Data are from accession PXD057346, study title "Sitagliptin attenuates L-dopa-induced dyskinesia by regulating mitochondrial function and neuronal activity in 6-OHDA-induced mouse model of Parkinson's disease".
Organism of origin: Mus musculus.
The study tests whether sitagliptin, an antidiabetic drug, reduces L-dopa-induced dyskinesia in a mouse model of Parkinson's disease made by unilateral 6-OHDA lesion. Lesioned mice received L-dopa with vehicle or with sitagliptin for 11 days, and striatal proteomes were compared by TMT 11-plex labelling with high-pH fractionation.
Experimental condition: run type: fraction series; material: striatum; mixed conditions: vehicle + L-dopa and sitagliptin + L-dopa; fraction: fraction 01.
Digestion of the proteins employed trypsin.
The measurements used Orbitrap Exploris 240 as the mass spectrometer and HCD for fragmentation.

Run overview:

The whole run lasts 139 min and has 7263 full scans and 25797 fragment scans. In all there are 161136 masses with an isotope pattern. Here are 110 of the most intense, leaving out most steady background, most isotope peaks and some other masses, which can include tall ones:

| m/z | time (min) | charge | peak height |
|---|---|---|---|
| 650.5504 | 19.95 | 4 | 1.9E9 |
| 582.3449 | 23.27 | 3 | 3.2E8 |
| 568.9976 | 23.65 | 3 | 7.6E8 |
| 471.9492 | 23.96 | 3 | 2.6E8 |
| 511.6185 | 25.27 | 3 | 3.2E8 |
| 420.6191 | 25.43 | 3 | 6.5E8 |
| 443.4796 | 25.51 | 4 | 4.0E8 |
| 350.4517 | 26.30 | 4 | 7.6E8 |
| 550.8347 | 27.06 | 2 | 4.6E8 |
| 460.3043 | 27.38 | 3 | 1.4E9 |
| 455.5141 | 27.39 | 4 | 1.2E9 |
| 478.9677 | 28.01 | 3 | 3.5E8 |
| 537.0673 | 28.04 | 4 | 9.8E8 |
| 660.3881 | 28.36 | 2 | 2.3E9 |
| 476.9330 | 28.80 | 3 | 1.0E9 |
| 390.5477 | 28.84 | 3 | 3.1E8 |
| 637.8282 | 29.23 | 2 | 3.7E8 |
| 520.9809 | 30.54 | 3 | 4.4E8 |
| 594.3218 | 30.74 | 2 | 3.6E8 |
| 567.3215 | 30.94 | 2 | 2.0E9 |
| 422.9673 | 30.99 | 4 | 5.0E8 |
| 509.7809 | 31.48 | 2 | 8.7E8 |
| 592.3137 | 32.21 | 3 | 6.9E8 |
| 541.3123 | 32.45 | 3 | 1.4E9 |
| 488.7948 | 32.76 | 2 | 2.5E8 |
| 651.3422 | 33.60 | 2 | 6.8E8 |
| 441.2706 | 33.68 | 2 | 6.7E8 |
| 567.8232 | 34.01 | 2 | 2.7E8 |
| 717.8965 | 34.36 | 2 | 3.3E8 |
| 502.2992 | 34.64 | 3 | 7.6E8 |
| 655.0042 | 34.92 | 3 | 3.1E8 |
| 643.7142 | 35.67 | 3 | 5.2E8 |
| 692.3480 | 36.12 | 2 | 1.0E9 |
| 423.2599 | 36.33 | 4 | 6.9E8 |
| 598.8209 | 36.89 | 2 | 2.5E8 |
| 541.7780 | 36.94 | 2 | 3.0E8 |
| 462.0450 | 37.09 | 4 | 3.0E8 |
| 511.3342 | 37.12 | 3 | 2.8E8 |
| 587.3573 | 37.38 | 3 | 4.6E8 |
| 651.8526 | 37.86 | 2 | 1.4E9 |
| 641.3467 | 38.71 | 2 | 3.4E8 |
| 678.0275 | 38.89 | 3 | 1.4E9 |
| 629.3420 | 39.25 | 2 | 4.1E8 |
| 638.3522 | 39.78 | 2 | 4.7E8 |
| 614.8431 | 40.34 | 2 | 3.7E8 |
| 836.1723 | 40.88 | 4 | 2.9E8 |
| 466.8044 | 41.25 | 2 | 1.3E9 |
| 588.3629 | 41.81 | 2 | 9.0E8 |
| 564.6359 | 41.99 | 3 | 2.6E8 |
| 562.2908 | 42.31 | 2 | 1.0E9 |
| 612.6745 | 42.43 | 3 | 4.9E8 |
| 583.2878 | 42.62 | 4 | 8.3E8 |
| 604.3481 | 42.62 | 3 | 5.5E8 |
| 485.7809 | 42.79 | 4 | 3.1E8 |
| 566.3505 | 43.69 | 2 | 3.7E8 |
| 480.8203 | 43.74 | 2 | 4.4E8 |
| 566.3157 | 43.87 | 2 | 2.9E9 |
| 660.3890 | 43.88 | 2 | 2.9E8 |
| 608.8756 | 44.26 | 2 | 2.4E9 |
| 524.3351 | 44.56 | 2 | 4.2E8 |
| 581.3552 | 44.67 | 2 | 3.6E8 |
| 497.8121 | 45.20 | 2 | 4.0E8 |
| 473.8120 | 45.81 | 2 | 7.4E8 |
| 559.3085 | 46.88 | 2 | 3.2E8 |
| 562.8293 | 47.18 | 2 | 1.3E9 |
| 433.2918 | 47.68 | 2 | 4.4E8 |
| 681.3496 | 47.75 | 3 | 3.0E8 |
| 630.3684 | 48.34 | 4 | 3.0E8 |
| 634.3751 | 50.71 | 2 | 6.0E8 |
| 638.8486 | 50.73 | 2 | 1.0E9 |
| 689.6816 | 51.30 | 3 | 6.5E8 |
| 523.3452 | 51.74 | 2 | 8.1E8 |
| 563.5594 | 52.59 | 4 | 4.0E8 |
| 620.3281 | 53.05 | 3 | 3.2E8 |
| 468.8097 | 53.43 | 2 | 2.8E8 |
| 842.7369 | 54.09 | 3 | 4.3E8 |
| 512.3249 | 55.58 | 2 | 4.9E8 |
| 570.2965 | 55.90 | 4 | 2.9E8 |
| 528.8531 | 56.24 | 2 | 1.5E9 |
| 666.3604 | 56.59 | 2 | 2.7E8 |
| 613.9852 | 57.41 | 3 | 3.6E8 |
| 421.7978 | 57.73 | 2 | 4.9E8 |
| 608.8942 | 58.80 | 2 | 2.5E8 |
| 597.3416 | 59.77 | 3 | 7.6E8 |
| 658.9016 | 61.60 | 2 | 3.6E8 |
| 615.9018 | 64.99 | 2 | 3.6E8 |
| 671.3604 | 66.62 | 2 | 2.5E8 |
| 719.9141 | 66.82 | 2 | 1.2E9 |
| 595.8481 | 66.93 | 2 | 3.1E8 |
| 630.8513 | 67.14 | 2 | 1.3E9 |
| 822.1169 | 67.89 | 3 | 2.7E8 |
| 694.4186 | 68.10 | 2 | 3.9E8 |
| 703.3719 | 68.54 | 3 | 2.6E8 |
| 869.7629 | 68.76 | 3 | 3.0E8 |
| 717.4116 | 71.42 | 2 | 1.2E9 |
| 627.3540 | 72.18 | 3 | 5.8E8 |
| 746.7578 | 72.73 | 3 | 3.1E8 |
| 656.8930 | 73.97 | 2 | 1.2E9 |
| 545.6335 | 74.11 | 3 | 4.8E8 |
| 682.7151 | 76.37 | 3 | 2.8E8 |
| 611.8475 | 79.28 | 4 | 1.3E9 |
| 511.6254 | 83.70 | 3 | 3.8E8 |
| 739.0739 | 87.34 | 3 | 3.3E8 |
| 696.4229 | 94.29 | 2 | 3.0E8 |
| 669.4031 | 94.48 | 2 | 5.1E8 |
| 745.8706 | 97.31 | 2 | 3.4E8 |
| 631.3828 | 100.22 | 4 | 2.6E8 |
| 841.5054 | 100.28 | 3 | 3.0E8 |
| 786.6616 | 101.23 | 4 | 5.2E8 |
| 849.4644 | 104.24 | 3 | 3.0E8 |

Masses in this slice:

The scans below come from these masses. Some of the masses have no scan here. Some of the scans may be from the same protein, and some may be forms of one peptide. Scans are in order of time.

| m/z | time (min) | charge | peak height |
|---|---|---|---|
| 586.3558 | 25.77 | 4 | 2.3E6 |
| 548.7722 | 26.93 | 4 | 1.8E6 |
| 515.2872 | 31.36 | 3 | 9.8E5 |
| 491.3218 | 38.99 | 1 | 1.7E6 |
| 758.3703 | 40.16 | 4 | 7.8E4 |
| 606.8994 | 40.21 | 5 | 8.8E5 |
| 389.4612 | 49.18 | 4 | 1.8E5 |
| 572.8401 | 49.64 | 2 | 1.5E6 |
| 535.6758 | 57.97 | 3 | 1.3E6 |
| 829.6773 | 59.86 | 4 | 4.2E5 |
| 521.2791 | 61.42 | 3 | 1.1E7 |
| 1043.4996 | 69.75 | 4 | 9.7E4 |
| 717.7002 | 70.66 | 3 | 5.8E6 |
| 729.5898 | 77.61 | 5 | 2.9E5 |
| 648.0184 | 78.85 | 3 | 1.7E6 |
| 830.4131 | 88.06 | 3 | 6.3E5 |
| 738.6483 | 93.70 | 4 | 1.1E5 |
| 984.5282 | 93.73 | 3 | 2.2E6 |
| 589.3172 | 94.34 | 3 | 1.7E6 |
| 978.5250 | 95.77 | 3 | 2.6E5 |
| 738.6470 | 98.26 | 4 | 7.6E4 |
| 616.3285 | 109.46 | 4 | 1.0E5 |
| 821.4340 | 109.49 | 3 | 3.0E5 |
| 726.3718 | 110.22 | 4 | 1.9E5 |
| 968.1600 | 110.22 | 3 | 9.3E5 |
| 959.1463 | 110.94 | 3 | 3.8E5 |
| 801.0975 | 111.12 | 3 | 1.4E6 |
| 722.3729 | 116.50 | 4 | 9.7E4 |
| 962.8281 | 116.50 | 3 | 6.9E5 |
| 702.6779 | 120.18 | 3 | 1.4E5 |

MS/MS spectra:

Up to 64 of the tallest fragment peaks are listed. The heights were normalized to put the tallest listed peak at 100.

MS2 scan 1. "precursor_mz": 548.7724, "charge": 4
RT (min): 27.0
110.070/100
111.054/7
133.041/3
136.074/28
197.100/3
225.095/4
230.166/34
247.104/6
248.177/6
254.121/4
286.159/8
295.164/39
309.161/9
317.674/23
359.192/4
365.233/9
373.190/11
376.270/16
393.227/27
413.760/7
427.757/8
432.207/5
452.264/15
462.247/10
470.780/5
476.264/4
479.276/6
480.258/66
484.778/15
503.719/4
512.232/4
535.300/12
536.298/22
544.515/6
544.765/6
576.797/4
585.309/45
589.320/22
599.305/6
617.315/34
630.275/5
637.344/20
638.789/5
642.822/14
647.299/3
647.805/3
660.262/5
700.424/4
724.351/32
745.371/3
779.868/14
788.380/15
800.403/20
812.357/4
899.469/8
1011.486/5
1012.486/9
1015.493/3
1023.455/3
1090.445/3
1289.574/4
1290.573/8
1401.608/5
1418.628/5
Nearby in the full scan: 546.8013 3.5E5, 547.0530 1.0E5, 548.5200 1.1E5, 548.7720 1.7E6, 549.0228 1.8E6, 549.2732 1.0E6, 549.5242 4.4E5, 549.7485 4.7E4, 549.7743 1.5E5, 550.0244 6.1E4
Sequence: [TMT6plex]-YSHQYDNRVYTC[Carbamidomethyl]K[TMT6plex] (near certain)
Assignments: 376.270 [y1] | 536.298 [y2] | 637.344 [y3] | 800.403 [y4] | 899.469 [y5] | 585.309 [y7^2] | 642.822 [y8^2] | 724.351 [y9^2] | 788.380 [y10^2] | 393.227 [b1] | 480.258 [b2] | 617.315 [b3] | 309.161 [b3^2] | 745.371 [b4] | 373.190 [b4^2] | 1023.455 [b6] | 512.232 [b6^2] | 647.299 [b8^2] | 576.797 [y7-NH3^2] | 779.868 [y10-NH3^2] | 462.247 [b2-H2O] | 599.305 [b3-H2O] | 503.719 [b6-NH3^2] | 638.789 [b8-NH3^2] | 365.233 [a1] | 452.264 [a2] | 589.320 [a3] | 544.515 [parent-NH3^4] | 197.100 [internal SH-CO] | 225.095 [internal SH] | 110.070 [imm(H)] | 133.041 [imm(C(cam))] | 136.074 [imm(Y)] | 230.166 [whole tag] | 544.765 [parent-NH3^4 M+1] | 647.805 [b8^2 M+1]

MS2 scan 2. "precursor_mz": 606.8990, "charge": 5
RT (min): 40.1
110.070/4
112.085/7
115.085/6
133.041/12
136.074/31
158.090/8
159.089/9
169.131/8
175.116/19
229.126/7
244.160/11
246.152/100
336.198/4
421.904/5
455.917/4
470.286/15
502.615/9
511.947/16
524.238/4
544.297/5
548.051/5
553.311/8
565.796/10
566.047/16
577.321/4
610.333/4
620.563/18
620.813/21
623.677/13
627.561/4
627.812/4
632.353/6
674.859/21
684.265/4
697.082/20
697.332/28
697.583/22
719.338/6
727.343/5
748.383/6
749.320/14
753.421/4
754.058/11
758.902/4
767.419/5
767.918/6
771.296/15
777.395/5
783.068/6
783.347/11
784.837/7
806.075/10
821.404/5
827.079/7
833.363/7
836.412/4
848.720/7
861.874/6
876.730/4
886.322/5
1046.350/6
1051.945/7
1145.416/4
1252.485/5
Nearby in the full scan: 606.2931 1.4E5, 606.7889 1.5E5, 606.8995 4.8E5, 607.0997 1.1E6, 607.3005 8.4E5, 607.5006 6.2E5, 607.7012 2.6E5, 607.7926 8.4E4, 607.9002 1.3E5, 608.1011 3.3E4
Sequence: [TMT6plex]-TRPVPERGWGPAPVRVC[Carbamidomethyl]DSC[Carbamidomethyl]YDAR (near certain)
Assignments: 175.116 [y1] | 246.152 [y2] | 524.238 [y4] | 684.265 [y5] | 771.296 [y6] | 886.322 [y7] | 1046.350 [y8] | 1145.416 [y9] | 749.320 [y12^2] | 784.837 [y13^2] | 833.363 [y14^2] | 861.874 [y15^2] | 783.347 [y20^3] | 848.720 [y22^3] | 244.160 [b2^2] | 455.917 [b10^3] | 767.419 [b12^2] | 511.947 [b12^3] | 544.297 [b13^3] | 577.321 [b14^3] | 754.058 [b18^3] | 783.068 [b19^3] | 836.412 [b20^3] | 158.090 [y1-NH3] | 229.126 [y2-NH3] | 470.286 [b2-NH3] | 553.311 [b8-NH3^2] | 674.859 [b10-NH3^2] | 758.902 [b12-NH3^2] | 727.343 [internal PVRVC[Carbamidomethyl]D] | 112.085 [imm(R-NH3)] | 133.041 [imm(C(cam))] | 136.074 [imm(Y)] | 159.089 [imm(W)] | 767.918 [b12^2 M+1]

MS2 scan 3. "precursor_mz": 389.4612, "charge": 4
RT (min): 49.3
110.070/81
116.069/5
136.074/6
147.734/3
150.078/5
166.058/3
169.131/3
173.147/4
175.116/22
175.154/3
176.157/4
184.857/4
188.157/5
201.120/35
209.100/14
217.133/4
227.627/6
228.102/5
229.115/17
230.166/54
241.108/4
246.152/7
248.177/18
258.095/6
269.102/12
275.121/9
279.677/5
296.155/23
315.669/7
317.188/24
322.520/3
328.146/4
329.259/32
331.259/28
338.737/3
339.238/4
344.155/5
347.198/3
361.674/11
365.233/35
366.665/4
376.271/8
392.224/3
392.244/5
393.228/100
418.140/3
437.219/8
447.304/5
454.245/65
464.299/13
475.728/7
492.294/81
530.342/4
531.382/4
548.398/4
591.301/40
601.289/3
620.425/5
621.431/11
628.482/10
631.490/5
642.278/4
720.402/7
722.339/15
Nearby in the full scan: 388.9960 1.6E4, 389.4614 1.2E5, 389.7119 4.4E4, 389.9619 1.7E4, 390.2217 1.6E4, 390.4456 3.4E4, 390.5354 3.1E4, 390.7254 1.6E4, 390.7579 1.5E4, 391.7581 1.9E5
Sequence: [TMT6plex]-YVIDLMHHAAR (near certain)
Assignments: 175.116 [y1] | 246.152 [y2] | 317.188 [y3] | 454.245 [y4] | 227.627 [y4^2] | 591.301 [y5] | 296.155 [y5^2] | 722.339 [y6] | 361.674 [y6^2] | 475.728 [y8^2] | 393.228 [b1] | 492.294 [b2] | 720.402 [b4] | 437.219 [y4-NH3] | 365.233 [a1] | 464.299 [a2] | 201.120 [internal ID-CO] | 209.100 [internal HA] | 229.115 [internal ID] | 241.108 [internal MH-CO] | 269.102 [internal MH] | 275.121 [internal HH] | 110.070 [imm(H)] | 136.074 [imm(Y)] | 230.166 [whole tag]

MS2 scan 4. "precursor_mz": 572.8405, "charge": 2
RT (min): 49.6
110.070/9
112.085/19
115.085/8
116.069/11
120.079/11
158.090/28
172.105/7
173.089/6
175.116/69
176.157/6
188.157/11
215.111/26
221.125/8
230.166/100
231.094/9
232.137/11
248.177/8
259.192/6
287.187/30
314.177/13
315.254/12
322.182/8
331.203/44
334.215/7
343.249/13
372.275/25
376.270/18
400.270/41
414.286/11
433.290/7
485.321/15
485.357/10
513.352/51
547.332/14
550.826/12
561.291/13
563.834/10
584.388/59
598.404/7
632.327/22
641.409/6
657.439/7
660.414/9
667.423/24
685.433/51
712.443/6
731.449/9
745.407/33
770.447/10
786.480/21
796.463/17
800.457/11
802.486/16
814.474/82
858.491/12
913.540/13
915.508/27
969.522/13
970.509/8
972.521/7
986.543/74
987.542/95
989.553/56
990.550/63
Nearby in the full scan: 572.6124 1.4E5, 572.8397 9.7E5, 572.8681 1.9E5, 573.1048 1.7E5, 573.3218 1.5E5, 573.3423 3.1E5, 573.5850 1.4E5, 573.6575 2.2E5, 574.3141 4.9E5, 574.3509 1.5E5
Sequence: [TMT6plex]-GLLATEVGR (near certain)
Assignments: 175.116 [y1] | 232.137 [y2] | 331.203 [y3] | 561.291 [y5] | 632.327 [y6] | 745.407 [y7] | 858.491 [y8] | 287.187 [b1] | 400.270 [b2] | 513.352 [b3] | 584.388 [b4] | 685.433 [b5] | 814.474 [b6] | 913.540 [b7] | 158.090 [y1-NH3] | 215.111 [y2-NH3] | 314.177 [y3-NH3] | 667.423 [b5-H2O] | 796.463 [b6-H2O] | 259.192 [a1] | 372.275 [a2] | 485.357 [a3] | 657.439 [a5] | 786.480 [a6] | 563.834 [parent-H2O^2] | 173.089 [internal AT] | 231.094 [internal TE] | 112.085 [imm(R-NH3)] | 230.166 [whole tag]

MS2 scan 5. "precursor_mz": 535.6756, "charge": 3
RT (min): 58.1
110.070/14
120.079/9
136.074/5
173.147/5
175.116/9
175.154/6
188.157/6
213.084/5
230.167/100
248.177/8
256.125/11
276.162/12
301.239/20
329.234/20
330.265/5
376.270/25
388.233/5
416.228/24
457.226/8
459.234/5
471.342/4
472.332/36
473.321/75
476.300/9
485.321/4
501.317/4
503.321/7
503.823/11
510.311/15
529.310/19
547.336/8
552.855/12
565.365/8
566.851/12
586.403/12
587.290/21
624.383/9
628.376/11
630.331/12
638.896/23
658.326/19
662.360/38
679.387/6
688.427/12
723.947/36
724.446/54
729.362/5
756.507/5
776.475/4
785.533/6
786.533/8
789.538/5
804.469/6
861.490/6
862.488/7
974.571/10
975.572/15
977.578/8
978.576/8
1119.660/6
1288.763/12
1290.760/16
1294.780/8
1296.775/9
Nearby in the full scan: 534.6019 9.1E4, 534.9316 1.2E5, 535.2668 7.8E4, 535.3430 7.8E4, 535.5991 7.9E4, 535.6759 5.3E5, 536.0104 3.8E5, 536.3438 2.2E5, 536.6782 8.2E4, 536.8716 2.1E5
Sequence: [TMT6plex]-VFADK[TMT6plex]LPK[TMT6plex] (near certain)
Assignments: 376.270 [y1] | 473.321 [y2] | 586.403 [y3] | 472.332 [y4^2] | 565.365 [y6^2] | 638.896 [y7^2] | 329.234 [b1] | 476.300 [b2] | 547.336 [b3] | 662.360 [b4] | 510.311 [b5^2] | 566.851 [b6^2] | 301.239 [a1] | 120.079 [imm(F)] | 230.167 [whole tag]

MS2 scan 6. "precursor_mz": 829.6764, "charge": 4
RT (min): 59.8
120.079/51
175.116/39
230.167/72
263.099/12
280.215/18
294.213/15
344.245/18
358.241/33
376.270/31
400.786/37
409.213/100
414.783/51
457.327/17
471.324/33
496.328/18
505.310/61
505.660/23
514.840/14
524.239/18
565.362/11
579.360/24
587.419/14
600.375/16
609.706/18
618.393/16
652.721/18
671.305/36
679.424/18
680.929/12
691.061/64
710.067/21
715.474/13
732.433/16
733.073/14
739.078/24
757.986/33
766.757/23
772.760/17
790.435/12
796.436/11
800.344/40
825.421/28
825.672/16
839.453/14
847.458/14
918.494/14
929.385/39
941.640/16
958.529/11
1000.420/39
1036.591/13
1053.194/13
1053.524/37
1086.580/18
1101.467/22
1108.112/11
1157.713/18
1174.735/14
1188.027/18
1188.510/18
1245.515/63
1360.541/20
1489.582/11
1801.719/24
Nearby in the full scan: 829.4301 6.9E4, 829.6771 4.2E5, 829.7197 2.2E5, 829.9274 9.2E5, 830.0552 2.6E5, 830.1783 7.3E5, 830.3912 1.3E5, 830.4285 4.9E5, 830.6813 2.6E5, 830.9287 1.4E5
Sequence: [TMT6plex]-K[TMT6plex]QLISEK[TMT6plex]PSQEDGSTAEEFDSFR (near certain)
Assignments: 175.116 [y1] | 409.213 [y3] | 524.239 [y4] | 671.305 [y5] | 800.344 [y6] | 929.385 [y7] | 1000.420 [y8] | 1101.467 [y9] | 1245.515 [y11] | 1360.541 [y12] | 1489.582 [y13] | 1801.719 [y16] | 1188.027 [y19^2] | 587.419 [b1] | 294.213 [b1^2] | 715.474 [b2] | 358.241 [b2^2] | 414.783 [b3^2] | 941.640 [b4] | 471.324 [b4^2] | 514.840 [b5^2] | 1157.713 [b6] | 579.360 [b6^2] | 757.986 [b7^2] | 505.660 [b7^3] | 609.706 [b10^3] | 652.721 [b11^3] | 691.061 [b12^3] | 710.067 [b13^3] | 1108.112 [b14^2] | 739.078 [b14^3] | 772.760 [b15^3] | 796.436 [b16^3] | 839.453 [b17^3] | 825.421 [parent-NH3^4] | 263.099 [internal FD] | 120.079 [imm(F)] | 230.167 [whole tag] | 825.672 [parent-NH3^4 M+1]

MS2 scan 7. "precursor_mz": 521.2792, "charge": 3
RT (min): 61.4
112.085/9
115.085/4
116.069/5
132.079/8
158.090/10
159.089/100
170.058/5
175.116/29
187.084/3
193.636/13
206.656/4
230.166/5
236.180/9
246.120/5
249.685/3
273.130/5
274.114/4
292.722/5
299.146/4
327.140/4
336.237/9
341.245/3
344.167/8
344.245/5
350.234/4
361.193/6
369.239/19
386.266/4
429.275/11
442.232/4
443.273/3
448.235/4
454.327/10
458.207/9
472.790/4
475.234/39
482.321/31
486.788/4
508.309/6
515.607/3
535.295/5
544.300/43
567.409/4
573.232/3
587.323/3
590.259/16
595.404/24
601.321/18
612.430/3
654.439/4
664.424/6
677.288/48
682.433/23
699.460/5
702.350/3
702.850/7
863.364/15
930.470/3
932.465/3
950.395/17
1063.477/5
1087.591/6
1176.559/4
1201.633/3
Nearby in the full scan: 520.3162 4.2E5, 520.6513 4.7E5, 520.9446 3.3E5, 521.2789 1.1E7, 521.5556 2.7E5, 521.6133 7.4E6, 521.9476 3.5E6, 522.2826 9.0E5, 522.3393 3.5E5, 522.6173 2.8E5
Sequence: [TMT6plex]-RLLSWSDNWR (near certain)
Assignments: 175.116 [y1] | 361.193 [y2] | 475.234 [y3] | 590.259 [y4] | 677.288 [y5] | 863.364 [y6] | 950.395 [y7] | 1063.477 [y8] | 1176.559 [y9] | 386.266 [b1] | 193.636 [b1^2] | 612.430 [b3] | 699.460 [b4] | 350.234 [b4^2] | 443.273 [b5^2] | 486.788 [b6^2] | 1087.591 [b7] | 544.300 [b7^2] | 1201.633 [b8] | 601.321 [b8^2] | 158.090 [y1-NH3] | 344.167 [y2-NH3] | 458.207 [y3-NH3] | 573.232 [y4-NH3] | 482.321 [b2-NH3] | 595.404 [b3-NH3] | 682.433 [b4-NH3] | 535.295 [b7-H2O^2] | 515.607 [parent-NH3^3] | 246.120 [internal SW-CO] | 274.114 [internal SW] | 112.085 [imm(R-NH3)] | 159.089 [imm(W)] | 230.166 [whole tag]

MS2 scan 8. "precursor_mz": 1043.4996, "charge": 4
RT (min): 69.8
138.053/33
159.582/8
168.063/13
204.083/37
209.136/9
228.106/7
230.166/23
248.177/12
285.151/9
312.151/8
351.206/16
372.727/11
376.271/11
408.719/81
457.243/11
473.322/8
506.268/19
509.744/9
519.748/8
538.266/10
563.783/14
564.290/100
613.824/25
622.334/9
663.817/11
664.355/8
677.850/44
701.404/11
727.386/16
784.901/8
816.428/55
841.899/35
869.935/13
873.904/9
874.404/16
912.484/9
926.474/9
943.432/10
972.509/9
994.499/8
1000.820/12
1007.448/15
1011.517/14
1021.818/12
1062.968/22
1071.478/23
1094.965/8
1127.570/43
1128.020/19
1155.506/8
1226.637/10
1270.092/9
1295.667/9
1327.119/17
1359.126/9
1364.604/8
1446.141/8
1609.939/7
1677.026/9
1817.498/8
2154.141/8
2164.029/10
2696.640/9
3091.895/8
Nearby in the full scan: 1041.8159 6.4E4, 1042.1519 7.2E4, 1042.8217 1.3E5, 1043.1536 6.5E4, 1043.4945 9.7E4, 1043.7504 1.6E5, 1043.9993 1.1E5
Sequence: [TMT6plex]-LRSDDPVDVQVNGNLIQESDNLEAEDNRAGQLNM[Oxidation]R picked at isotope +1 (very likely)
Assignments: 538.266 [y9^2] | 873.904 [y15^2] | 701.404 [b4] | 351.206 [b4^2] | 816.428 [b5] | 408.719 [b5^2] | 457.243 [b6^2] | 1127.570 [b8] | 564.290 [b8^2] | 1226.637 [b9] | 613.824 [b9^2] | 677.850 [b10^2] | 727.386 [b11^2] | 869.935 [b14^2] | 926.474 [b15^2] | 506.268 [y9-CH4SO^2] | 841.899 [y15-CH4SO^2] | 1094.965 [y19-NH3^2] | 285.151 [internal GNL] | 312.151 [internal DPV] | 230.166 [whole tag] | 874.404 [y15^2 M+1]

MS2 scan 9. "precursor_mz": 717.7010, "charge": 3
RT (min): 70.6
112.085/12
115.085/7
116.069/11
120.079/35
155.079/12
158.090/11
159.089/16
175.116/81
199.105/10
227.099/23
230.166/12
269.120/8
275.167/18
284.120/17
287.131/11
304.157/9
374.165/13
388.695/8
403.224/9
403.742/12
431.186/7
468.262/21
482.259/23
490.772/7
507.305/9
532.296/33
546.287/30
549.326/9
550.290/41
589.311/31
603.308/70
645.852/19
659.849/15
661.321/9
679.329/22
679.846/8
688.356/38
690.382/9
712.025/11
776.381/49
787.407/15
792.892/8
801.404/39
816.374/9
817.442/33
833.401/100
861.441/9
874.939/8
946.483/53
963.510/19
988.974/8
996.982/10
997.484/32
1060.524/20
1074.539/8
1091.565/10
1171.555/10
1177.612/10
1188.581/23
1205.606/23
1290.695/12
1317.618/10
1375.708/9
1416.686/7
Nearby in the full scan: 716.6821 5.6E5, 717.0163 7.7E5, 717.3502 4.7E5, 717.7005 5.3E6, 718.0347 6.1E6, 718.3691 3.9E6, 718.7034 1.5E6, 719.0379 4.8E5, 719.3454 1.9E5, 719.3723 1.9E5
Sequence: [TMT6plex]-YRWVEQNLGPEFVER (near certain)
Assignments: 175.116 [y1] | 304.157 [y2] | 403.224 [y3] | 550.290 [y4] | 679.329 [y5] | 776.381 [y6] | 388.695 [y6^2] | 833.401 [y7] | 946.483 [y8] | 1060.524 [y9] | 1188.581 [y10] | 1317.618 [y11] | 1416.686 [y12] | 549.326 [b2] | 275.167 [b2^2] | 963.510 [b5] | 482.259 [b5^2] | 1091.565 [b6] | 546.287 [b6^2] | 1205.606 [b7] | 603.308 [b7^2] | 659.849 [b8^2] | 1375.708 [b9] | 688.356 [b9^2] | 801.404 [b11^2] | 874.939 [b12^2] | 158.090 [y1-NH3] | 287.131 [y2-NH3] | 661.321 [y5-H2O] | 816.374 [y7-NH3] | 1171.555 [y10-NH3] | 532.296 [b2-NH3] | 817.442 [b4-NH3] | 1074.539 [b6-NH3] | 679.846 [b9-NH3^2] | 792.892 [b11-NH3^2] | 1177.612 [a7] | 712.025 [parent-NH3^3] | 155.079 [internal GP] | 199.105 [internal PE-CO] | 227.099 [internal PE] | 284.120 [internal GPE] | 374.165 [internal PEF] | 431.186 [internal GPEF] | 112.085 [imm(R-NH3)] | 120.079 [imm(F)] | 159.089 [imm(W)] | 230.166 [whole tag]

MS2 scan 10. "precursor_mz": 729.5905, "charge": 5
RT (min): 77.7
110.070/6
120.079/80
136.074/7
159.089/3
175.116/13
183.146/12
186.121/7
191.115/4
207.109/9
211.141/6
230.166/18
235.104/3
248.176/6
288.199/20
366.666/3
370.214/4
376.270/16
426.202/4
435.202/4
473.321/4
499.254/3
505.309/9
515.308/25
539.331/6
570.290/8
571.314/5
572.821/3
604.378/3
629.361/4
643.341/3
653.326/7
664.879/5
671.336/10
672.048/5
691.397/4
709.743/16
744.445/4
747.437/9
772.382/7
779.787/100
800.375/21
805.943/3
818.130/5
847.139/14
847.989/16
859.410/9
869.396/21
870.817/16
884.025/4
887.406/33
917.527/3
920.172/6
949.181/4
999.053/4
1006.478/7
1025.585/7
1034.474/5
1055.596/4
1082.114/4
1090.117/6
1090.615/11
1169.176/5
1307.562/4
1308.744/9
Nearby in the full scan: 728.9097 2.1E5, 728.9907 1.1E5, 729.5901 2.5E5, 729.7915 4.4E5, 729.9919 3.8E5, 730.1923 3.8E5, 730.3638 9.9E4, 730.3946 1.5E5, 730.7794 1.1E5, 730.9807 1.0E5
Sequence: NVREATESFASDPILYRPVAVALDTK[TMT6plex]GPEIR (near certain)
Assignments: 175.116 [y1] | 288.199 [y2] | 571.314 [y5] | 515.308 [y7^2] | 572.821 [y8^2] | 629.361 [y9^2] | 664.879 [y10^2] | 847.989 [y14^2] | 672.048 [y16^3] | 709.743 [y17^3] | 747.437 [y18^3] | 1169.176 [y19^2] | 779.787 [y19^3] | 818.130 [y20^3] | 847.139 [y21^3] | 870.817 [y22^3] | 370.214 [b3] | 499.254 [b4] | 570.290 [b5] | 671.336 [b6] | 800.375 [b7] | 887.406 [b8] | 1034.474 [b9] | 1307.562 [b12] | 917.527 [y15-NH3^2] | 999.053 [y16-NH3^2] | 1055.596 [y17-NH3^2] | 653.326 [b6-H2O] | 869.396 [b8-H2O] | 435.202 [b8-H2O^2] | 186.121 [a2] | 643.341 [a6] | 772.382 [a7] | 859.410 [a8] | 1006.478 [a9] | 183.146 [internal PI-CO] | 207.109 [internal SF-CO] | 211.141 [internal PI] | 235.104 [internal SF] | 120.079 [imm(F)] | 136.074 [imm(Y)] | 230.166 [whole tag]

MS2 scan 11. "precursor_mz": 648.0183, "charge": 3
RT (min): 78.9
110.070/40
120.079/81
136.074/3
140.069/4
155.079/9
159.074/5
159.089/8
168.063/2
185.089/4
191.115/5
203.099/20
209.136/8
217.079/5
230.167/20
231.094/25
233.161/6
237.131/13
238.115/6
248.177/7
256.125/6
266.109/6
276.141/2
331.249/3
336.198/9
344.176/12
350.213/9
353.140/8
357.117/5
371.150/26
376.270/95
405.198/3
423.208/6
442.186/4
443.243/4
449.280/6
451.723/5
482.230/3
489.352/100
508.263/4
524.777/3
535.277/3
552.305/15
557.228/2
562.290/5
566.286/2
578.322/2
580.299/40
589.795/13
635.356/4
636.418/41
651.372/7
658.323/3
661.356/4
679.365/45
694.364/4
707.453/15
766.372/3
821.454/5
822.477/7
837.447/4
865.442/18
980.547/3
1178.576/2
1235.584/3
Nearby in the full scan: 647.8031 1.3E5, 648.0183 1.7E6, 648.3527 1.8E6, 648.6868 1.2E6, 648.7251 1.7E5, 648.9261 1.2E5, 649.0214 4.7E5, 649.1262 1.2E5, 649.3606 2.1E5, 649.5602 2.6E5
Sequence: TEIVHVWPGTDAFLK[TMT6plex] (near certain)
Assignments: 376.270 [y1] | 489.352 [y2] | 636.418 [y3] | 707.453 [y4] | 822.477 [y5] | 980.547 [y7] | 231.094 [b2] | 344.176 [b3] | 443.243 [b4] | 580.299 [b5] | 679.365 [b6] | 865.442 [b7] | 1235.584 [b11] | 562.290 [b5-H2O] | 661.356 [b6-H2O] | 203.099 [a2] | 552.305 [a5] | 651.372 [a6] | 837.447 [a7] | 155.079 [internal PG] | 159.074 [internal GT] | 209.136 [internal VH-CO] | 217.079 [internal TD] | 237.131 [internal VH] | 238.115 [internal PGT-H2O] | 256.125 [internal PGT] | 336.198 [internal VHV] | 350.213 [internal IVH] | 371.150 [internal PGTD] | 423.208 [internal HVW] | 442.186 [internal PGTDA] | 449.280 [internal IVHV] | 110.070 [imm(H)] | 120.079 [imm(F)] | 159.089 [imm(W)] | 230.167 [whole tag]

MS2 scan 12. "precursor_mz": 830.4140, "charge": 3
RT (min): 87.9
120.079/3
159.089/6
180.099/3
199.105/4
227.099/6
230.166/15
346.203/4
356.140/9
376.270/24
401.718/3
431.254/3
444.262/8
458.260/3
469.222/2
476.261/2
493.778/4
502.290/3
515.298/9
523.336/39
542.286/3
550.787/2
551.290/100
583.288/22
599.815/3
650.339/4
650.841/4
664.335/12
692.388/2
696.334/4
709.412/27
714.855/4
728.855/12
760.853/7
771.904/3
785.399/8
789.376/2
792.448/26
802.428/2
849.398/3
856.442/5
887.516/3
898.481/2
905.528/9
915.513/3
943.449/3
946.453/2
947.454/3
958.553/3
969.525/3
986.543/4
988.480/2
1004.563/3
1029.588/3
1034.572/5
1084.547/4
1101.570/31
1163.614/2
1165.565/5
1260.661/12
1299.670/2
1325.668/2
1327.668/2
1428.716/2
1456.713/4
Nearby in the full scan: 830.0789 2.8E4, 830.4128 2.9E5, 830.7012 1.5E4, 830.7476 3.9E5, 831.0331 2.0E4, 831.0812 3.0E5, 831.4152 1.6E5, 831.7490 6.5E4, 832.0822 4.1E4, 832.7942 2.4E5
Sequence: [TMT6plex]-M[Oxidation]REFGIADPEEIM[Oxidation]WFK[TMT6plex] (very likely)
Assignments: 376.270 [y1] | 523.336 [y2] | 709.412 [y3] | 856.442 [y4] | 969.525 [y5] | 1165.565 [b8] | 583.288 [b8^2] | 696.334 [b10^2] | 760.853 [b11^2] | 692.388 [y3-NH3] | 792.448 [y4-CH4SO] | 905.528 [y5-CH4SO] | 1034.572 [y6-CH4SO] | 1163.614 [y7-CH4SO] | 1260.661 [y8-CH4SO] | 802.428 [b5-CH4SO] | 849.398 [b5-NH3] | 915.513 [b6-CH4SO] | 986.543 [b7-CH4SO] | 1101.570 [b8-CH4SO] | 1327.668 [b10-CH4SO] | 1456.713 [b11-CH4SO] | 356.140 [internal PEE] | 469.222 [internal PEEI] | 120.079 [imm(F)] | 159.089 [imm(W)] | 230.166 [whole tag]

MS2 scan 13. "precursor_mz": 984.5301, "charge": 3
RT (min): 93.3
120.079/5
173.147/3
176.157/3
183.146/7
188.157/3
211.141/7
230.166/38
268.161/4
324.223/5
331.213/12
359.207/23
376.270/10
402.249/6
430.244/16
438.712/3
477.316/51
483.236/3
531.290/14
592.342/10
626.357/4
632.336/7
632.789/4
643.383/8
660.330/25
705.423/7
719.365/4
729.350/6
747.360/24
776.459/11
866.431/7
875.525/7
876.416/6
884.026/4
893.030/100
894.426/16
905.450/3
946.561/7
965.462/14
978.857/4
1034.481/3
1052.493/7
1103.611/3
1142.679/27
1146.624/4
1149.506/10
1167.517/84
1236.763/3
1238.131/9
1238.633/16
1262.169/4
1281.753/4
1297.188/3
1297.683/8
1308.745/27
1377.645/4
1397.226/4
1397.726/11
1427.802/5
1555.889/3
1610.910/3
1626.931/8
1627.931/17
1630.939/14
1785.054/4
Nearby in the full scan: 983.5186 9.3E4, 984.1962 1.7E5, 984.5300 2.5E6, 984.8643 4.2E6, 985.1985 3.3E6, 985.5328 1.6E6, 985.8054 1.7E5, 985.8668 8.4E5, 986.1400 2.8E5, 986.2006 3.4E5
Sequence: [TMT6plex]-EATESFASDPILYRPVAVALDTK[TMT6plex] (near certain)
Assignments: 376.270 [y1] | 477.316 [y2] | 592.342 [y3] | 705.423 [y4] | 776.459 [y5] | 875.525 [y6] | 946.561 [y7] | 1142.679 [y9] | 1785.054 [y14] | 893.030 [y14^2] | 1146.624 [y19^2] | 1297.188 [y22^2] | 359.207 [b1] | 430.244 [b2] | 531.290 [b3] | 660.330 [b4] | 747.360 [b5] | 894.426 [b6] | 965.462 [b7] | 1052.493 [b8] | 1167.517 [b9] | 1377.645 [b11] | 905.450 [b14^2] | 1238.131 [b21^2] | 1281.753 [y10-NH3] | 884.026 [y14-H2O^2] | 729.350 [b5-H2O] | 876.416 [b6-H2O] | 1034.481 [b8-H2O] | 1149.506 [b9-H2O] | 331.213 [a1] | 402.249 [a2] | 632.336 [a4] | 719.365 [a5] | 866.431 [a6] | 978.857 [parent-NH3^3] | 183.146 [internal PI-CO] | 211.141 [internal PI] | 268.161 [internal PVA] | 324.223 [internal PIL] | 643.383 [internal PILYR] | 120.079 [imm(F)] | 230.166 [whole tag] | 1238.633 [b21^2 M+1] | 1297.683 [y22^2 M+1]

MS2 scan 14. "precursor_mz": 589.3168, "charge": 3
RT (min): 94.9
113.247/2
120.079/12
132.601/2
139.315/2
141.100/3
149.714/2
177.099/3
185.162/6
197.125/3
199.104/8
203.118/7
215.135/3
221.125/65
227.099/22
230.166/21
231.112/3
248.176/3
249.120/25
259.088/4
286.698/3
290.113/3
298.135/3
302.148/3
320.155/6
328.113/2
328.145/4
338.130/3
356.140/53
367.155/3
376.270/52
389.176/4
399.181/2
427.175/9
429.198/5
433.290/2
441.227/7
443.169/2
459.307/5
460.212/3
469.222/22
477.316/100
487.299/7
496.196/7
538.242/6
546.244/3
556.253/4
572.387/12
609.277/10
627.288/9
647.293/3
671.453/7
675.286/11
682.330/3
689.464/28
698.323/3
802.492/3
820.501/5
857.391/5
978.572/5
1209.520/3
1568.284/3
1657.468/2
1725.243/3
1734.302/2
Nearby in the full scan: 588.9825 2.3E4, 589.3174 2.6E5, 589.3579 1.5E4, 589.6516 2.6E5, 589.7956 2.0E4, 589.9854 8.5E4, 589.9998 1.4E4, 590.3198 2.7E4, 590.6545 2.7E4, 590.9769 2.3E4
Sequence: no confident match

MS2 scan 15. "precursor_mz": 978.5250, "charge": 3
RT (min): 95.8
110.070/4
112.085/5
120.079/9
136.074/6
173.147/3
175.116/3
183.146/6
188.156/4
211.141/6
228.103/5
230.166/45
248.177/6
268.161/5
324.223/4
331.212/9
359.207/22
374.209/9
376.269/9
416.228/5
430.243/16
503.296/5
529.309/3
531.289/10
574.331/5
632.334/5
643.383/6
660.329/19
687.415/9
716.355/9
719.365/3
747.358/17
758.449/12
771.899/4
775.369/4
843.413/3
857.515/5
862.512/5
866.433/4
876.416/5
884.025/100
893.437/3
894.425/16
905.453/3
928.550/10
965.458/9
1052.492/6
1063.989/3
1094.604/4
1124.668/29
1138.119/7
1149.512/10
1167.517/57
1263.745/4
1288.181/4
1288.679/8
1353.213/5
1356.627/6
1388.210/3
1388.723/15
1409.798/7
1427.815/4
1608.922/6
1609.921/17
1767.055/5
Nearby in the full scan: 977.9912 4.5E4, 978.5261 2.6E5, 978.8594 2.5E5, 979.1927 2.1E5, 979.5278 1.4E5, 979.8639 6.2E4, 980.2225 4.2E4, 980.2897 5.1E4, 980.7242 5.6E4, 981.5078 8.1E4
Relative to scan 13, this peptide measures about 18.02 Da lighter. The peaks in common include that scan's b4, b5, b6, b7, b8, b9, b14^2 and y1. Shifted by that mass: that scan's y3 to 574.331, y4 to 687.415, y5 to 758.449, y6 to 857.515, y7 to 928.550.
Sequence: [TMT6plex]-EATESFASDPILYRPVAVALDT[Dehydrated]K[TMT6plex] (toss-up); else [TMT6plex]-EATESFASDPILYRPVAVALD[Dehydrated]TK[TMT6plex] (long shot)
The fragments leave the site open.
Assignments under the best match: 376.269 [y1] | 574.331 [y3] | 687.415 [y4] | 758.449 [y5] | 857.515 [y6] | 928.550 [y7] | 1124.668 [y9] | 1767.055 [y14] | 884.025 [y14^2] | 1288.181 [y22^2] | 359.207 [b1] | 430.243 [b2] | 531.289 [b3] | 660.329 [b4] | 747.358 [b5] | 894.425 [b6] | 965.458 [b7] | 1052.492 [b8] | 1167.517 [b9] | 905.453 [b14^2] | 1263.745 [y10-NH3] | 876.416 [b6-H2O] | 1149.512 [b9-H2O] | 331.212 [a1] | 503.296 [a3] | 632.334 [a4] | 719.365 [a5] | 866.433 [a6] | 183.146 [internal PI-CO] | 211.141 [internal PI] | 268.161 [internal PVA] | 324.223 [internal PIL] | 643.383 [internal PILYR] | 112.085 [imm(R-NH3)] | 120.079 [imm(F)] | 136.074 [imm(Y)] | 230.166 [whole tag] | 1288.679 [y22^2 M+1]

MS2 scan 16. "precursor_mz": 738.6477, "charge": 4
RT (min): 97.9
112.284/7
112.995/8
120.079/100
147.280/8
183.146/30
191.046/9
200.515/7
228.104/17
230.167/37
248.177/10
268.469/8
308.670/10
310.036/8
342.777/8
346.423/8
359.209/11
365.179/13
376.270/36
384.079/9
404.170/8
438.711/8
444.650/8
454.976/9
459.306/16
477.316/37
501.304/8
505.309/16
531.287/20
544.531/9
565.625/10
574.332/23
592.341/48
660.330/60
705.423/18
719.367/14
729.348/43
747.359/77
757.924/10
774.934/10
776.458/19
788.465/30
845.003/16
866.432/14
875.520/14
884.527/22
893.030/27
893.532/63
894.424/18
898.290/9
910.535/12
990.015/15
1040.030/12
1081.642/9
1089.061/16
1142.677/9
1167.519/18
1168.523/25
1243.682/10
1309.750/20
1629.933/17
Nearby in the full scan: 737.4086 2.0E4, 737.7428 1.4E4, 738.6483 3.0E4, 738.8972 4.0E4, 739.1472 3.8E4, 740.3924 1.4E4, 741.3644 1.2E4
Same neutral mass as scan 13, at another charge, but 5 min later. Shared peaks include that scan's y1, y2, y3, y4, y5, y6, y9 and y14^2.
Sequence: [TMT6plex]-EATESFASDPILYRPVAVALDTK[TMT6plex] (near certain)
Assignments: 376.270 [y1] | 477.316 [y2] | 592.341 [y3] | 705.423 [y4] | 776.458 [y5] | 875.520 [y6] | 1142.677 [y9] | 893.030 [y14^2] | 359.209 [b1] | 531.287 [b3] | 660.330 [b4] | 747.359 [b5] | 894.424 [b6] | 1167.519 [b9] | 459.306 [y2-H2O] | 574.332 [y3-H2O] | 729.348 [b5-H2O] | 719.367 [a5] | 866.432 [a6] | 120.079 [imm(F)] | 230.167 [whole tag] | 1168.523 [b9 M+1]

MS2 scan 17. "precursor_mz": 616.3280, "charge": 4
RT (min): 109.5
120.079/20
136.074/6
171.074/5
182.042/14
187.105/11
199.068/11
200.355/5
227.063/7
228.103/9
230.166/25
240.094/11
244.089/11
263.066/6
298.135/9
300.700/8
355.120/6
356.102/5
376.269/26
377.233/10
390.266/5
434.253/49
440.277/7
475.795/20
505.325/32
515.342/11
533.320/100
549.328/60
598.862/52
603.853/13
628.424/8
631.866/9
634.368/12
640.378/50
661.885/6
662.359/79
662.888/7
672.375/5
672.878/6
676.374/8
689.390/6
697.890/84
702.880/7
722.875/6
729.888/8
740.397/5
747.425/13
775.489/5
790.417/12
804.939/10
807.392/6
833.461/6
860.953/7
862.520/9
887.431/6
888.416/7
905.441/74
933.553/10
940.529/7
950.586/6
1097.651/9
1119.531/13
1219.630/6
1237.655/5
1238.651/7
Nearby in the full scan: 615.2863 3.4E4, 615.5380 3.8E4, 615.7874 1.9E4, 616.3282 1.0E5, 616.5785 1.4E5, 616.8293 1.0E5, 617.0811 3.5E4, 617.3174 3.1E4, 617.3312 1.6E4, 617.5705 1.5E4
Sequence: [TMT6plex]-FGVEQDVDM[Oxidation]VFASFIRK[TMT6plex] (near certain)
Assignments: 376.269 [y1] | 440.277 [y5^2] | 950.586 [y6] | 475.795 [y6^2] | 1097.651 [y7] | 549.328 [y7^2] | 598.862 [y8^2] | 672.375 [y9^2] | 729.888 [y10^2] | 377.233 [b1] | 434.253 [b2] | 533.320 [b3] | 662.359 [b4] | 790.417 [b5] | 905.441 [b6] | 1119.531 [b8] | 515.342 [y2-NH3] | 628.424 [y3-NH3] | 775.489 [y4-NH3] | 862.520 [y5-NH3] | 933.553 [y6-NH3] | 640.378 [y9-CH4SO^2] | 697.890 [y10-CH4SO^2] | 887.431 [b6-H2O] | 888.416 [b6-NH3] | 505.325 [a3] | 634.368 [a4] | 244.089 [internal QD] | 263.066 [internal DM[Oxidation]] | 120.079 [imm(F)] | 230.166 [whole tag] | 672.878 [y9^2 M+1]

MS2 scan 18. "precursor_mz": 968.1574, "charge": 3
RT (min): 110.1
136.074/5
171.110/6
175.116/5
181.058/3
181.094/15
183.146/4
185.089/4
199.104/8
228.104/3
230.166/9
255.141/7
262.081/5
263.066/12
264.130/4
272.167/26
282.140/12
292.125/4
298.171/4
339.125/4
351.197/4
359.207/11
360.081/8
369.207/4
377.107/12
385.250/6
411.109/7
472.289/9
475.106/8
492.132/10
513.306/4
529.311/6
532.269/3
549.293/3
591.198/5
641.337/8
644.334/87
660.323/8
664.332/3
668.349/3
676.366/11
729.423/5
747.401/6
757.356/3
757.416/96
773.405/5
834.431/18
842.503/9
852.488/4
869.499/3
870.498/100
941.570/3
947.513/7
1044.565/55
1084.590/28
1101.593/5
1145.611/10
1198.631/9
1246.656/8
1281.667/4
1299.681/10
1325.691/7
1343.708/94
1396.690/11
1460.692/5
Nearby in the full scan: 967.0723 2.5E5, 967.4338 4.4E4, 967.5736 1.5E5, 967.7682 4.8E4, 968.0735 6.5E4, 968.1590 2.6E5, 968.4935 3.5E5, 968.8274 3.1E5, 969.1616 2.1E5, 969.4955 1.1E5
Sequence: [TMT6plex]-ELGDLLVDNM[Oxidation]DVPTTPLSAYQIPR (near certain)
Assignments: 175.116 [y1] | 272.167 [y2] | 385.250 [y3] | 513.306 [y4] | 676.366 [y5] | 747.401 [y6] | 834.431 [y7] | 947.513 [y8] | 1044.565 [y9] | 1145.611 [y10] | 1246.656 [y11] | 1343.708 [y12] | 359.207 [b1] | 472.289 [b2] | 529.311 [b3] | 644.334 [b4] | 757.416 [b5] | 870.498 [b6] | 1084.590 [b8] | 1198.631 [b9] | 1460.692 [b11] | 255.141 [y2-NH3] | 1325.691 [y12-H2O] | 852.488 [b6-H2O] | 1281.667 [b10-CH4SO] | 1396.690 [b11-CH4SO] | 729.423 [a5] | 842.503 [a6] | 171.110 [internal LG] | 181.094 [internal PT-H2O] | 199.104 [internal PT] | 262.081 [internal NM[Oxidation]] | 263.066 [internal M[Oxidation]D] | 264.130 [internal YQ-CO] | 292.125 [internal YQ] | 298.171 [internal VPT] | 369.207 [internal PLSA] | 377.107 [internal DNM[Oxidation]] | 492.132 [internal DNM[Oxidation]D] | 532.269 [internal PLSAY] | 660.323 [internal PLSAYQ] | 136.074 [imm(Y)] | 230.166 [whole tag]

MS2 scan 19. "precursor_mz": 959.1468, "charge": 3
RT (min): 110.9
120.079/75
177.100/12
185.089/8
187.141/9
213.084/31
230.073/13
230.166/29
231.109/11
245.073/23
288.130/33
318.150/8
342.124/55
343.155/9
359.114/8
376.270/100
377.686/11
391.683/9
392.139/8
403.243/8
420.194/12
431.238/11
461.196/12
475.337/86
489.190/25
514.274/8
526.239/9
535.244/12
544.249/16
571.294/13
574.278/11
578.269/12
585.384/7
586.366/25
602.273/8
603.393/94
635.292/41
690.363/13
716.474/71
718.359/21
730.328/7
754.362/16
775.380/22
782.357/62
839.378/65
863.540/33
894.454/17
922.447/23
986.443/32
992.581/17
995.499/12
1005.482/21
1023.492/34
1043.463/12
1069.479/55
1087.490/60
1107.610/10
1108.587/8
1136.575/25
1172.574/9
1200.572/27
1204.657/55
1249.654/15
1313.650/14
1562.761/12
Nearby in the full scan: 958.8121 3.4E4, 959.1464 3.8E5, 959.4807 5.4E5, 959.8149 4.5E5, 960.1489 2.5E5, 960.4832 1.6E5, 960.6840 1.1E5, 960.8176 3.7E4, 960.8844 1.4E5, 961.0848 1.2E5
Sequence: [TMT6plex]-SNM[Oxidation]GFGFTIIGGDEPDEFLQVK[TMT6plex] (near certain)
Assignments: 376.270 [y1] | 475.337 [y2] | 603.393 [y3] | 716.474 [y4] | 863.540 [y5] | 992.581 [y6] | 1107.610 [y7] | 1204.657 [y8] | 1562.761 [y12] | 431.238 [b2] | 578.269 [b3] | 635.292 [b4] | 782.357 [b5] | 839.378 [b6] | 986.443 [b7] | 1087.490 [b8] | 1200.572 [b9] | 1313.650 [b10] | 585.384 [y3-H2O] | 586.366 [y3-NH3] | 514.274 [b3-CH4SO] | 571.294 [b4-CH4SO] | 718.359 [b5-CH4SO] | 775.380 [b6-CH4SO] | 922.447 [b7-CH4SO] | 1023.492 [b8-CH4SO] | 1069.479 [b8-H2O] | 1136.575 [b9-CH4SO] | 1249.654 [b10-CH4SO] | 403.243 [a2] | 754.362 [a5] | 1172.574 [a9] | 185.089 [internal PD-CO] | 213.084 [internal PD] | 230.073 [internal GGD] | 245.073 [internal DE] | 342.124 [internal DEP] | 343.155 [internal IGGD] | 359.114 [internal GGDE] | 392.139 [internal DEF] | 489.190 [internal PDEF] | 602.273 [internal PDEFL] | 730.328 [internal PDEFLQ] | 120.079 [imm(F)] | 230.166 [whole tag]

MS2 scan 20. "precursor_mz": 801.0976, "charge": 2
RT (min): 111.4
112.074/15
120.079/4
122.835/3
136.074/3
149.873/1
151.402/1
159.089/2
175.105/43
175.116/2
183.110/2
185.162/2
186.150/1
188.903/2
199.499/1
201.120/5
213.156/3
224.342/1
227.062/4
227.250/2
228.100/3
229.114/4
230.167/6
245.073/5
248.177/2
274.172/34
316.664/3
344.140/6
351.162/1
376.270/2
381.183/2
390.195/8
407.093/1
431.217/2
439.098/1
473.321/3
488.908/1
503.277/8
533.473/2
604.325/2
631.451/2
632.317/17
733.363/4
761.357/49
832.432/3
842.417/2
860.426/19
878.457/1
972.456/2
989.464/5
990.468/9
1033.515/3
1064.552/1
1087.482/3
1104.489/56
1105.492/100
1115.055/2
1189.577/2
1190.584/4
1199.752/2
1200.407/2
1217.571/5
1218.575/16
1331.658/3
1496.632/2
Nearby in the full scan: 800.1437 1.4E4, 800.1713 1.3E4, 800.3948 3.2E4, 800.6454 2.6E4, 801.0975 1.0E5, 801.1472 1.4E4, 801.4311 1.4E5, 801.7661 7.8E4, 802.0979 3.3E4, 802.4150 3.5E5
Sequence: unidentified

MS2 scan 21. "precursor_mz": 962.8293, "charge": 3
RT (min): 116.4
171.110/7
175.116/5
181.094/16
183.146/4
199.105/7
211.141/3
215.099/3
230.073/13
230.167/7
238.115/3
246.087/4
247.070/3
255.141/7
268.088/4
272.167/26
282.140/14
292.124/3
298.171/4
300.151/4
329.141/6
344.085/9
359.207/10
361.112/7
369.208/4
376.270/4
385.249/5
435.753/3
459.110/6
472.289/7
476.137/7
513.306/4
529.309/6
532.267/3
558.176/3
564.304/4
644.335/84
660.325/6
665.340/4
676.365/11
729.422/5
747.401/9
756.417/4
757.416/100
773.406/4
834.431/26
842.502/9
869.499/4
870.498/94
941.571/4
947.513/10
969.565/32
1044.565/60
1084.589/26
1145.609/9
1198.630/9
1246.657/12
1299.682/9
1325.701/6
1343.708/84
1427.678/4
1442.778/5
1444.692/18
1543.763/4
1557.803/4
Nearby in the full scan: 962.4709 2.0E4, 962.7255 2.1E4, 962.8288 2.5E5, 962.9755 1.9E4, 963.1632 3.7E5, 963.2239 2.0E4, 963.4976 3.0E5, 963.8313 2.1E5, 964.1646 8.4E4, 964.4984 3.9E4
Compared with scan 18, the neutral mass is about 15.98 Da lighter. The peaks in common include that scan's y5, y6, y7, y8, y9, y10, y11 and y12. Shifted by that mass: that scan's b11 to 1444.692.
Sequence: [TMT6plex]-ELGDLLVDNMDVPTTPLSAYQIPR (near certain)
Assignments: 175.116 [y1] | 272.167 [y2] | 385.249 [y3] | 513.306 [y4] | 676.365 [y5] | 747.401 [y6] | 834.431 [y7] | 947.513 [y8] | 1044.565 [y9] | 1145.609 [y10] | 1246.657 [y11] | 1343.708 [y12] | 1442.778 [y13] | 1557.803 [y14] | 359.207 [b1] | 472.289 [b2] | 529.309 [b3] | 644.335 [b4] | 757.416 [b5] | 870.498 [b6] | 969.565 [b7] | 1084.589 [b8] | 1198.630 [b9] | 1444.692 [b11] | 1543.763 [b12] | 255.141 [y2-NH3] | 564.304 [y10-H2O^2] | 1325.701 [y12-H2O] | 1427.678 [b11-NH3] | 729.422 [a5] | 842.502 [a6] | 941.571 [a7] | 171.110 [internal LG] | 181.094 [internal PT-H2O] | 183.146 [internal PL-CO] | 199.105 [internal PT] | 211.141 [internal PL] | 215.099 [internal VD] | 230.073 [internal DN] | 246.087 [internal NM] | 247.070 [internal MD] | 282.140 [internal PTT-H2O] | 292.124 [internal YQ] | 298.171 [internal VPT] | 300.151 [internal PTT] | 329.141 [internal VDN] | 361.112 [internal DNM] | 369.208 [internal PLSA] | 476.137 [internal DNMD] | 532.267 [internal PLSAY] | 660.325 [internal PLSAYQ] | 230.167 [whole tag]

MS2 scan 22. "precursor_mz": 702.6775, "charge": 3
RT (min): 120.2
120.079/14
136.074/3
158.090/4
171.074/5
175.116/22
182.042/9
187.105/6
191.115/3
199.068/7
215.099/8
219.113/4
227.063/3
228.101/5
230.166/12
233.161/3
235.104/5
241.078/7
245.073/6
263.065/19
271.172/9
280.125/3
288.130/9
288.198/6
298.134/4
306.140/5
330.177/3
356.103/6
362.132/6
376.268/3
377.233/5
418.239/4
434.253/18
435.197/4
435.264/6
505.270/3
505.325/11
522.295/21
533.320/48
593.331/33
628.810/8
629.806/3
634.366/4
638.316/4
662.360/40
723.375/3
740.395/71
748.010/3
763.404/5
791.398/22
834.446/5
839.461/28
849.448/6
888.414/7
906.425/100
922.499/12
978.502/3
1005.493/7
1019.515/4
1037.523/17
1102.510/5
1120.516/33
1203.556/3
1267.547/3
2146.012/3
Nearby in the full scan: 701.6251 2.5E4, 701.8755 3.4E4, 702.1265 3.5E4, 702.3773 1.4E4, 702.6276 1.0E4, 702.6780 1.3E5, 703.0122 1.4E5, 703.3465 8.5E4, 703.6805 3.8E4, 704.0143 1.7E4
Compared with scan 17, this peptide measures about 356.27 Da lighter. Recurring here: scan 17's b1, b2, b3 and b4.
Sequence: [TMT6plex]-FGVEQ[Deamidated]DVDM[Oxidation]VFASFIR (near certain)
Assignments: 175.116 [y1] | 288.198 [y2] | 435.264 [y3] | 522.295 [y4] | 593.331 [y5] | 740.395 [y6] | 839.461 [y7] | 377.233 [b1] | 434.253 [b2] | 533.320 [b3] | 662.360 [b4] | 791.398 [b5] | 906.425 [b6] | 1005.493 [b7] | 1120.516 [b8] | 1267.547 [b9] | 158.090 [y1-NH3] | 271.172 [y2-NH3] | 418.239 [y3-NH3] | 505.270 [y4-NH3] | 723.375 [y6-NH3] | 922.499 [y8-CH4SO] | 1037.523 [y9-CH4SO] | 888.414 [b6-H2O] | 1102.510 [b8-H2O] | 1203.556 [b9-CH4SO] | 505.325 [a3] | 634.366 [a4] | 763.404 [a5] | 187.105 [internal DV-CO] | 215.099 [internal DV] | 235.104 [internal SF] | 245.073 [internal Q[Deamidated]D] | 263.065 [internal DM[Oxidation]] | 288.130 [internal FAS-H2O] | 306.140 [internal FAS] | 362.132 [internal VDM[Oxidation]] | 120.079 [imm(F)] | 230.166 [whole tag]

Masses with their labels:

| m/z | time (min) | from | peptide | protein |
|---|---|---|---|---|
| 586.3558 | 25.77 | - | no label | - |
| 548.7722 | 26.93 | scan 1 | [TMT6plex]-YSHQYDNRVYTC[Carbamidomethyl]K[TMT6plex] | Zfyve1 |
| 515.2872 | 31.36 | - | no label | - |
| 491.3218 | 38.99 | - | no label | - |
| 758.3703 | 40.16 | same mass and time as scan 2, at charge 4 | [TMT6plex]-TRPVPERGWGPAPVRVC[Carbamidomethyl]DSC[Carbamidomethyl]YDAR | Zfyve1 |
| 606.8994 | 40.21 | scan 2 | [TMT6plex]-TRPVPERGWGPAPVRVC[Carbamidomethyl]DSC[Carbamidomethyl]YDAR | Zfyve1 |
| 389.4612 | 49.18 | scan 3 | [TMT6plex]-YVIDLMHHAAR | Magi2 |
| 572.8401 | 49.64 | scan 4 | [TMT6plex]-GLLATEVGR | Bicd2 |
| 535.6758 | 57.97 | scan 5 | [TMT6plex]-VFADK[TMT6plex]LPK[TMT6plex] | Acox1 |
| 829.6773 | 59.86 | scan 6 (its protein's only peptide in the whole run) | [TMT6plex]-K[TMT6plex]QLISEK[TMT6plex]PSQEDGSTAEEFDSFR | Camlg (rests on one peptide) |
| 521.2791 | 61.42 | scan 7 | [TMT6plex]-RLLSWSDNWR | Nt5c |
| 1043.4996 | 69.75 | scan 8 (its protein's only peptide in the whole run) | [TMT6plex]-LRSDDPVDVQVNGNLIQESDNLEAEDNRAGQLNM[Oxidation]R picked at isotope +1 | Slc30a1 (rests on one peptide) |
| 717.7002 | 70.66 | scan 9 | [TMT6plex]-YRWVEQNLGPEFVER | Nt5c |
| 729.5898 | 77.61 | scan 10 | NVREATESFASDPILYRPVAVALDTK[TMT6plex]GPEIR | Pkm |
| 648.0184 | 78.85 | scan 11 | TEIVHVWPGTDAFLK[TMT6plex] | Zfyve1 |
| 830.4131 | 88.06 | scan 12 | [TMT6plex]-M[Oxidation]REFGIADPEEIM[Oxidation]WFK[TMT6plex] | Acox1 |
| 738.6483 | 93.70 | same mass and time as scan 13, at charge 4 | [TMT6plex]-EATESFASDPILYRPVAVALDTK[TMT6plex] | Pkm |
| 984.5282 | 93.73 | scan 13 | [TMT6plex]-EATESFASDPILYRPVAVALDTK[TMT6plex] | Pkm |
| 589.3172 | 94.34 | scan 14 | no label | - |
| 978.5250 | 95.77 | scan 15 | [TMT6plex]-EATESFASDPILYRPVAVALDT[Dehydrated]K[TMT6plex] (site uncertain) | Pkm |
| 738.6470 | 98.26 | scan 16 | [TMT6plex]-EATESFASDPILYRPVAVALDTK[TMT6plex] | Pkm |
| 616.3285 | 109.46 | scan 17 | [TMT6plex]-FGVEQDVDM[Oxidation]VFASFIRK[TMT6plex] | Pkm |
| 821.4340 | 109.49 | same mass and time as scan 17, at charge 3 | [TMT6plex]-FGVEQDVDM[Oxidation]VFASFIRK[TMT6plex] | Pkm |
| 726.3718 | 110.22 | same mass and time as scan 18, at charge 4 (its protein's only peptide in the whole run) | [TMT6plex]-ELGDLLVDNM[Oxidation]DVPTTPLSAYQIPR | Gab2 (rests on one peptide) |
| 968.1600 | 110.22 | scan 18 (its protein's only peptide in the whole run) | [TMT6plex]-ELGDLLVDNM[Oxidation]DVPTTPLSAYQIPR | Gab2 (rests on one peptide) |
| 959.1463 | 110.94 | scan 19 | [TMT6plex]-SNM[Oxidation]GFGFTIIGGDEPDEFLQVK[TMT6plex] | Magi2 |
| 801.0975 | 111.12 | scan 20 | no label | - |
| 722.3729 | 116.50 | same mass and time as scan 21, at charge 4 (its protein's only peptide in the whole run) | [TMT6plex]-ELGDLLVDNMDVPTTPLSAYQIPR | Gab2 (rests on one peptide) |
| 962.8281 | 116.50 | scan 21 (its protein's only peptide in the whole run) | [TMT6plex]-ELGDLLVDNMDVPTTPLSAYQIPR | Gab2 (rests on one peptide) |
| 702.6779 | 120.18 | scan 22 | [TMT6plex]-FGVEQ[Deamidated]DVDM[Oxidation]VFASFIR | Pkm |

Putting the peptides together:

- Scans 1, 2 and 11: 3 peptides of Zinc finger FYVE domain-containing protein 1 (Zfyve1, Q810J8). These scans cover residues 461-473, 537-551 and 635-658 of its 777 residues.
- Scans 3 and 19: 2 peptides of Membrane-associated guanylate kinase, WW and PDZ domain-containing protein 2 (Magi2, Q9WVQ1). These scans cover residues 431-452 and 839-849 of its 1275 residues.
- Scans 5 and 12: 2 peptides of Peroxisomal acyl-coenzyme A oxidase 1 (Acox1, Q9R0H0). These scans cover residues 74-89 and 538-545 of its 661 residues.
- Scans 7 and 9: 2 peptides of 5'(3')-deoxyribonucleotidase, cytosolic type (Nt5c, Q9JM14). These scans cover residues 115-129 and 181-190 of its 200 residues.
- Scans 10, 13, 15, 16, 17 and 22: 4 peptides of Pyruvate kinase PKM (Pkm, P52480). These scans cover residues 90-120 and 231-247 of its 531 residues.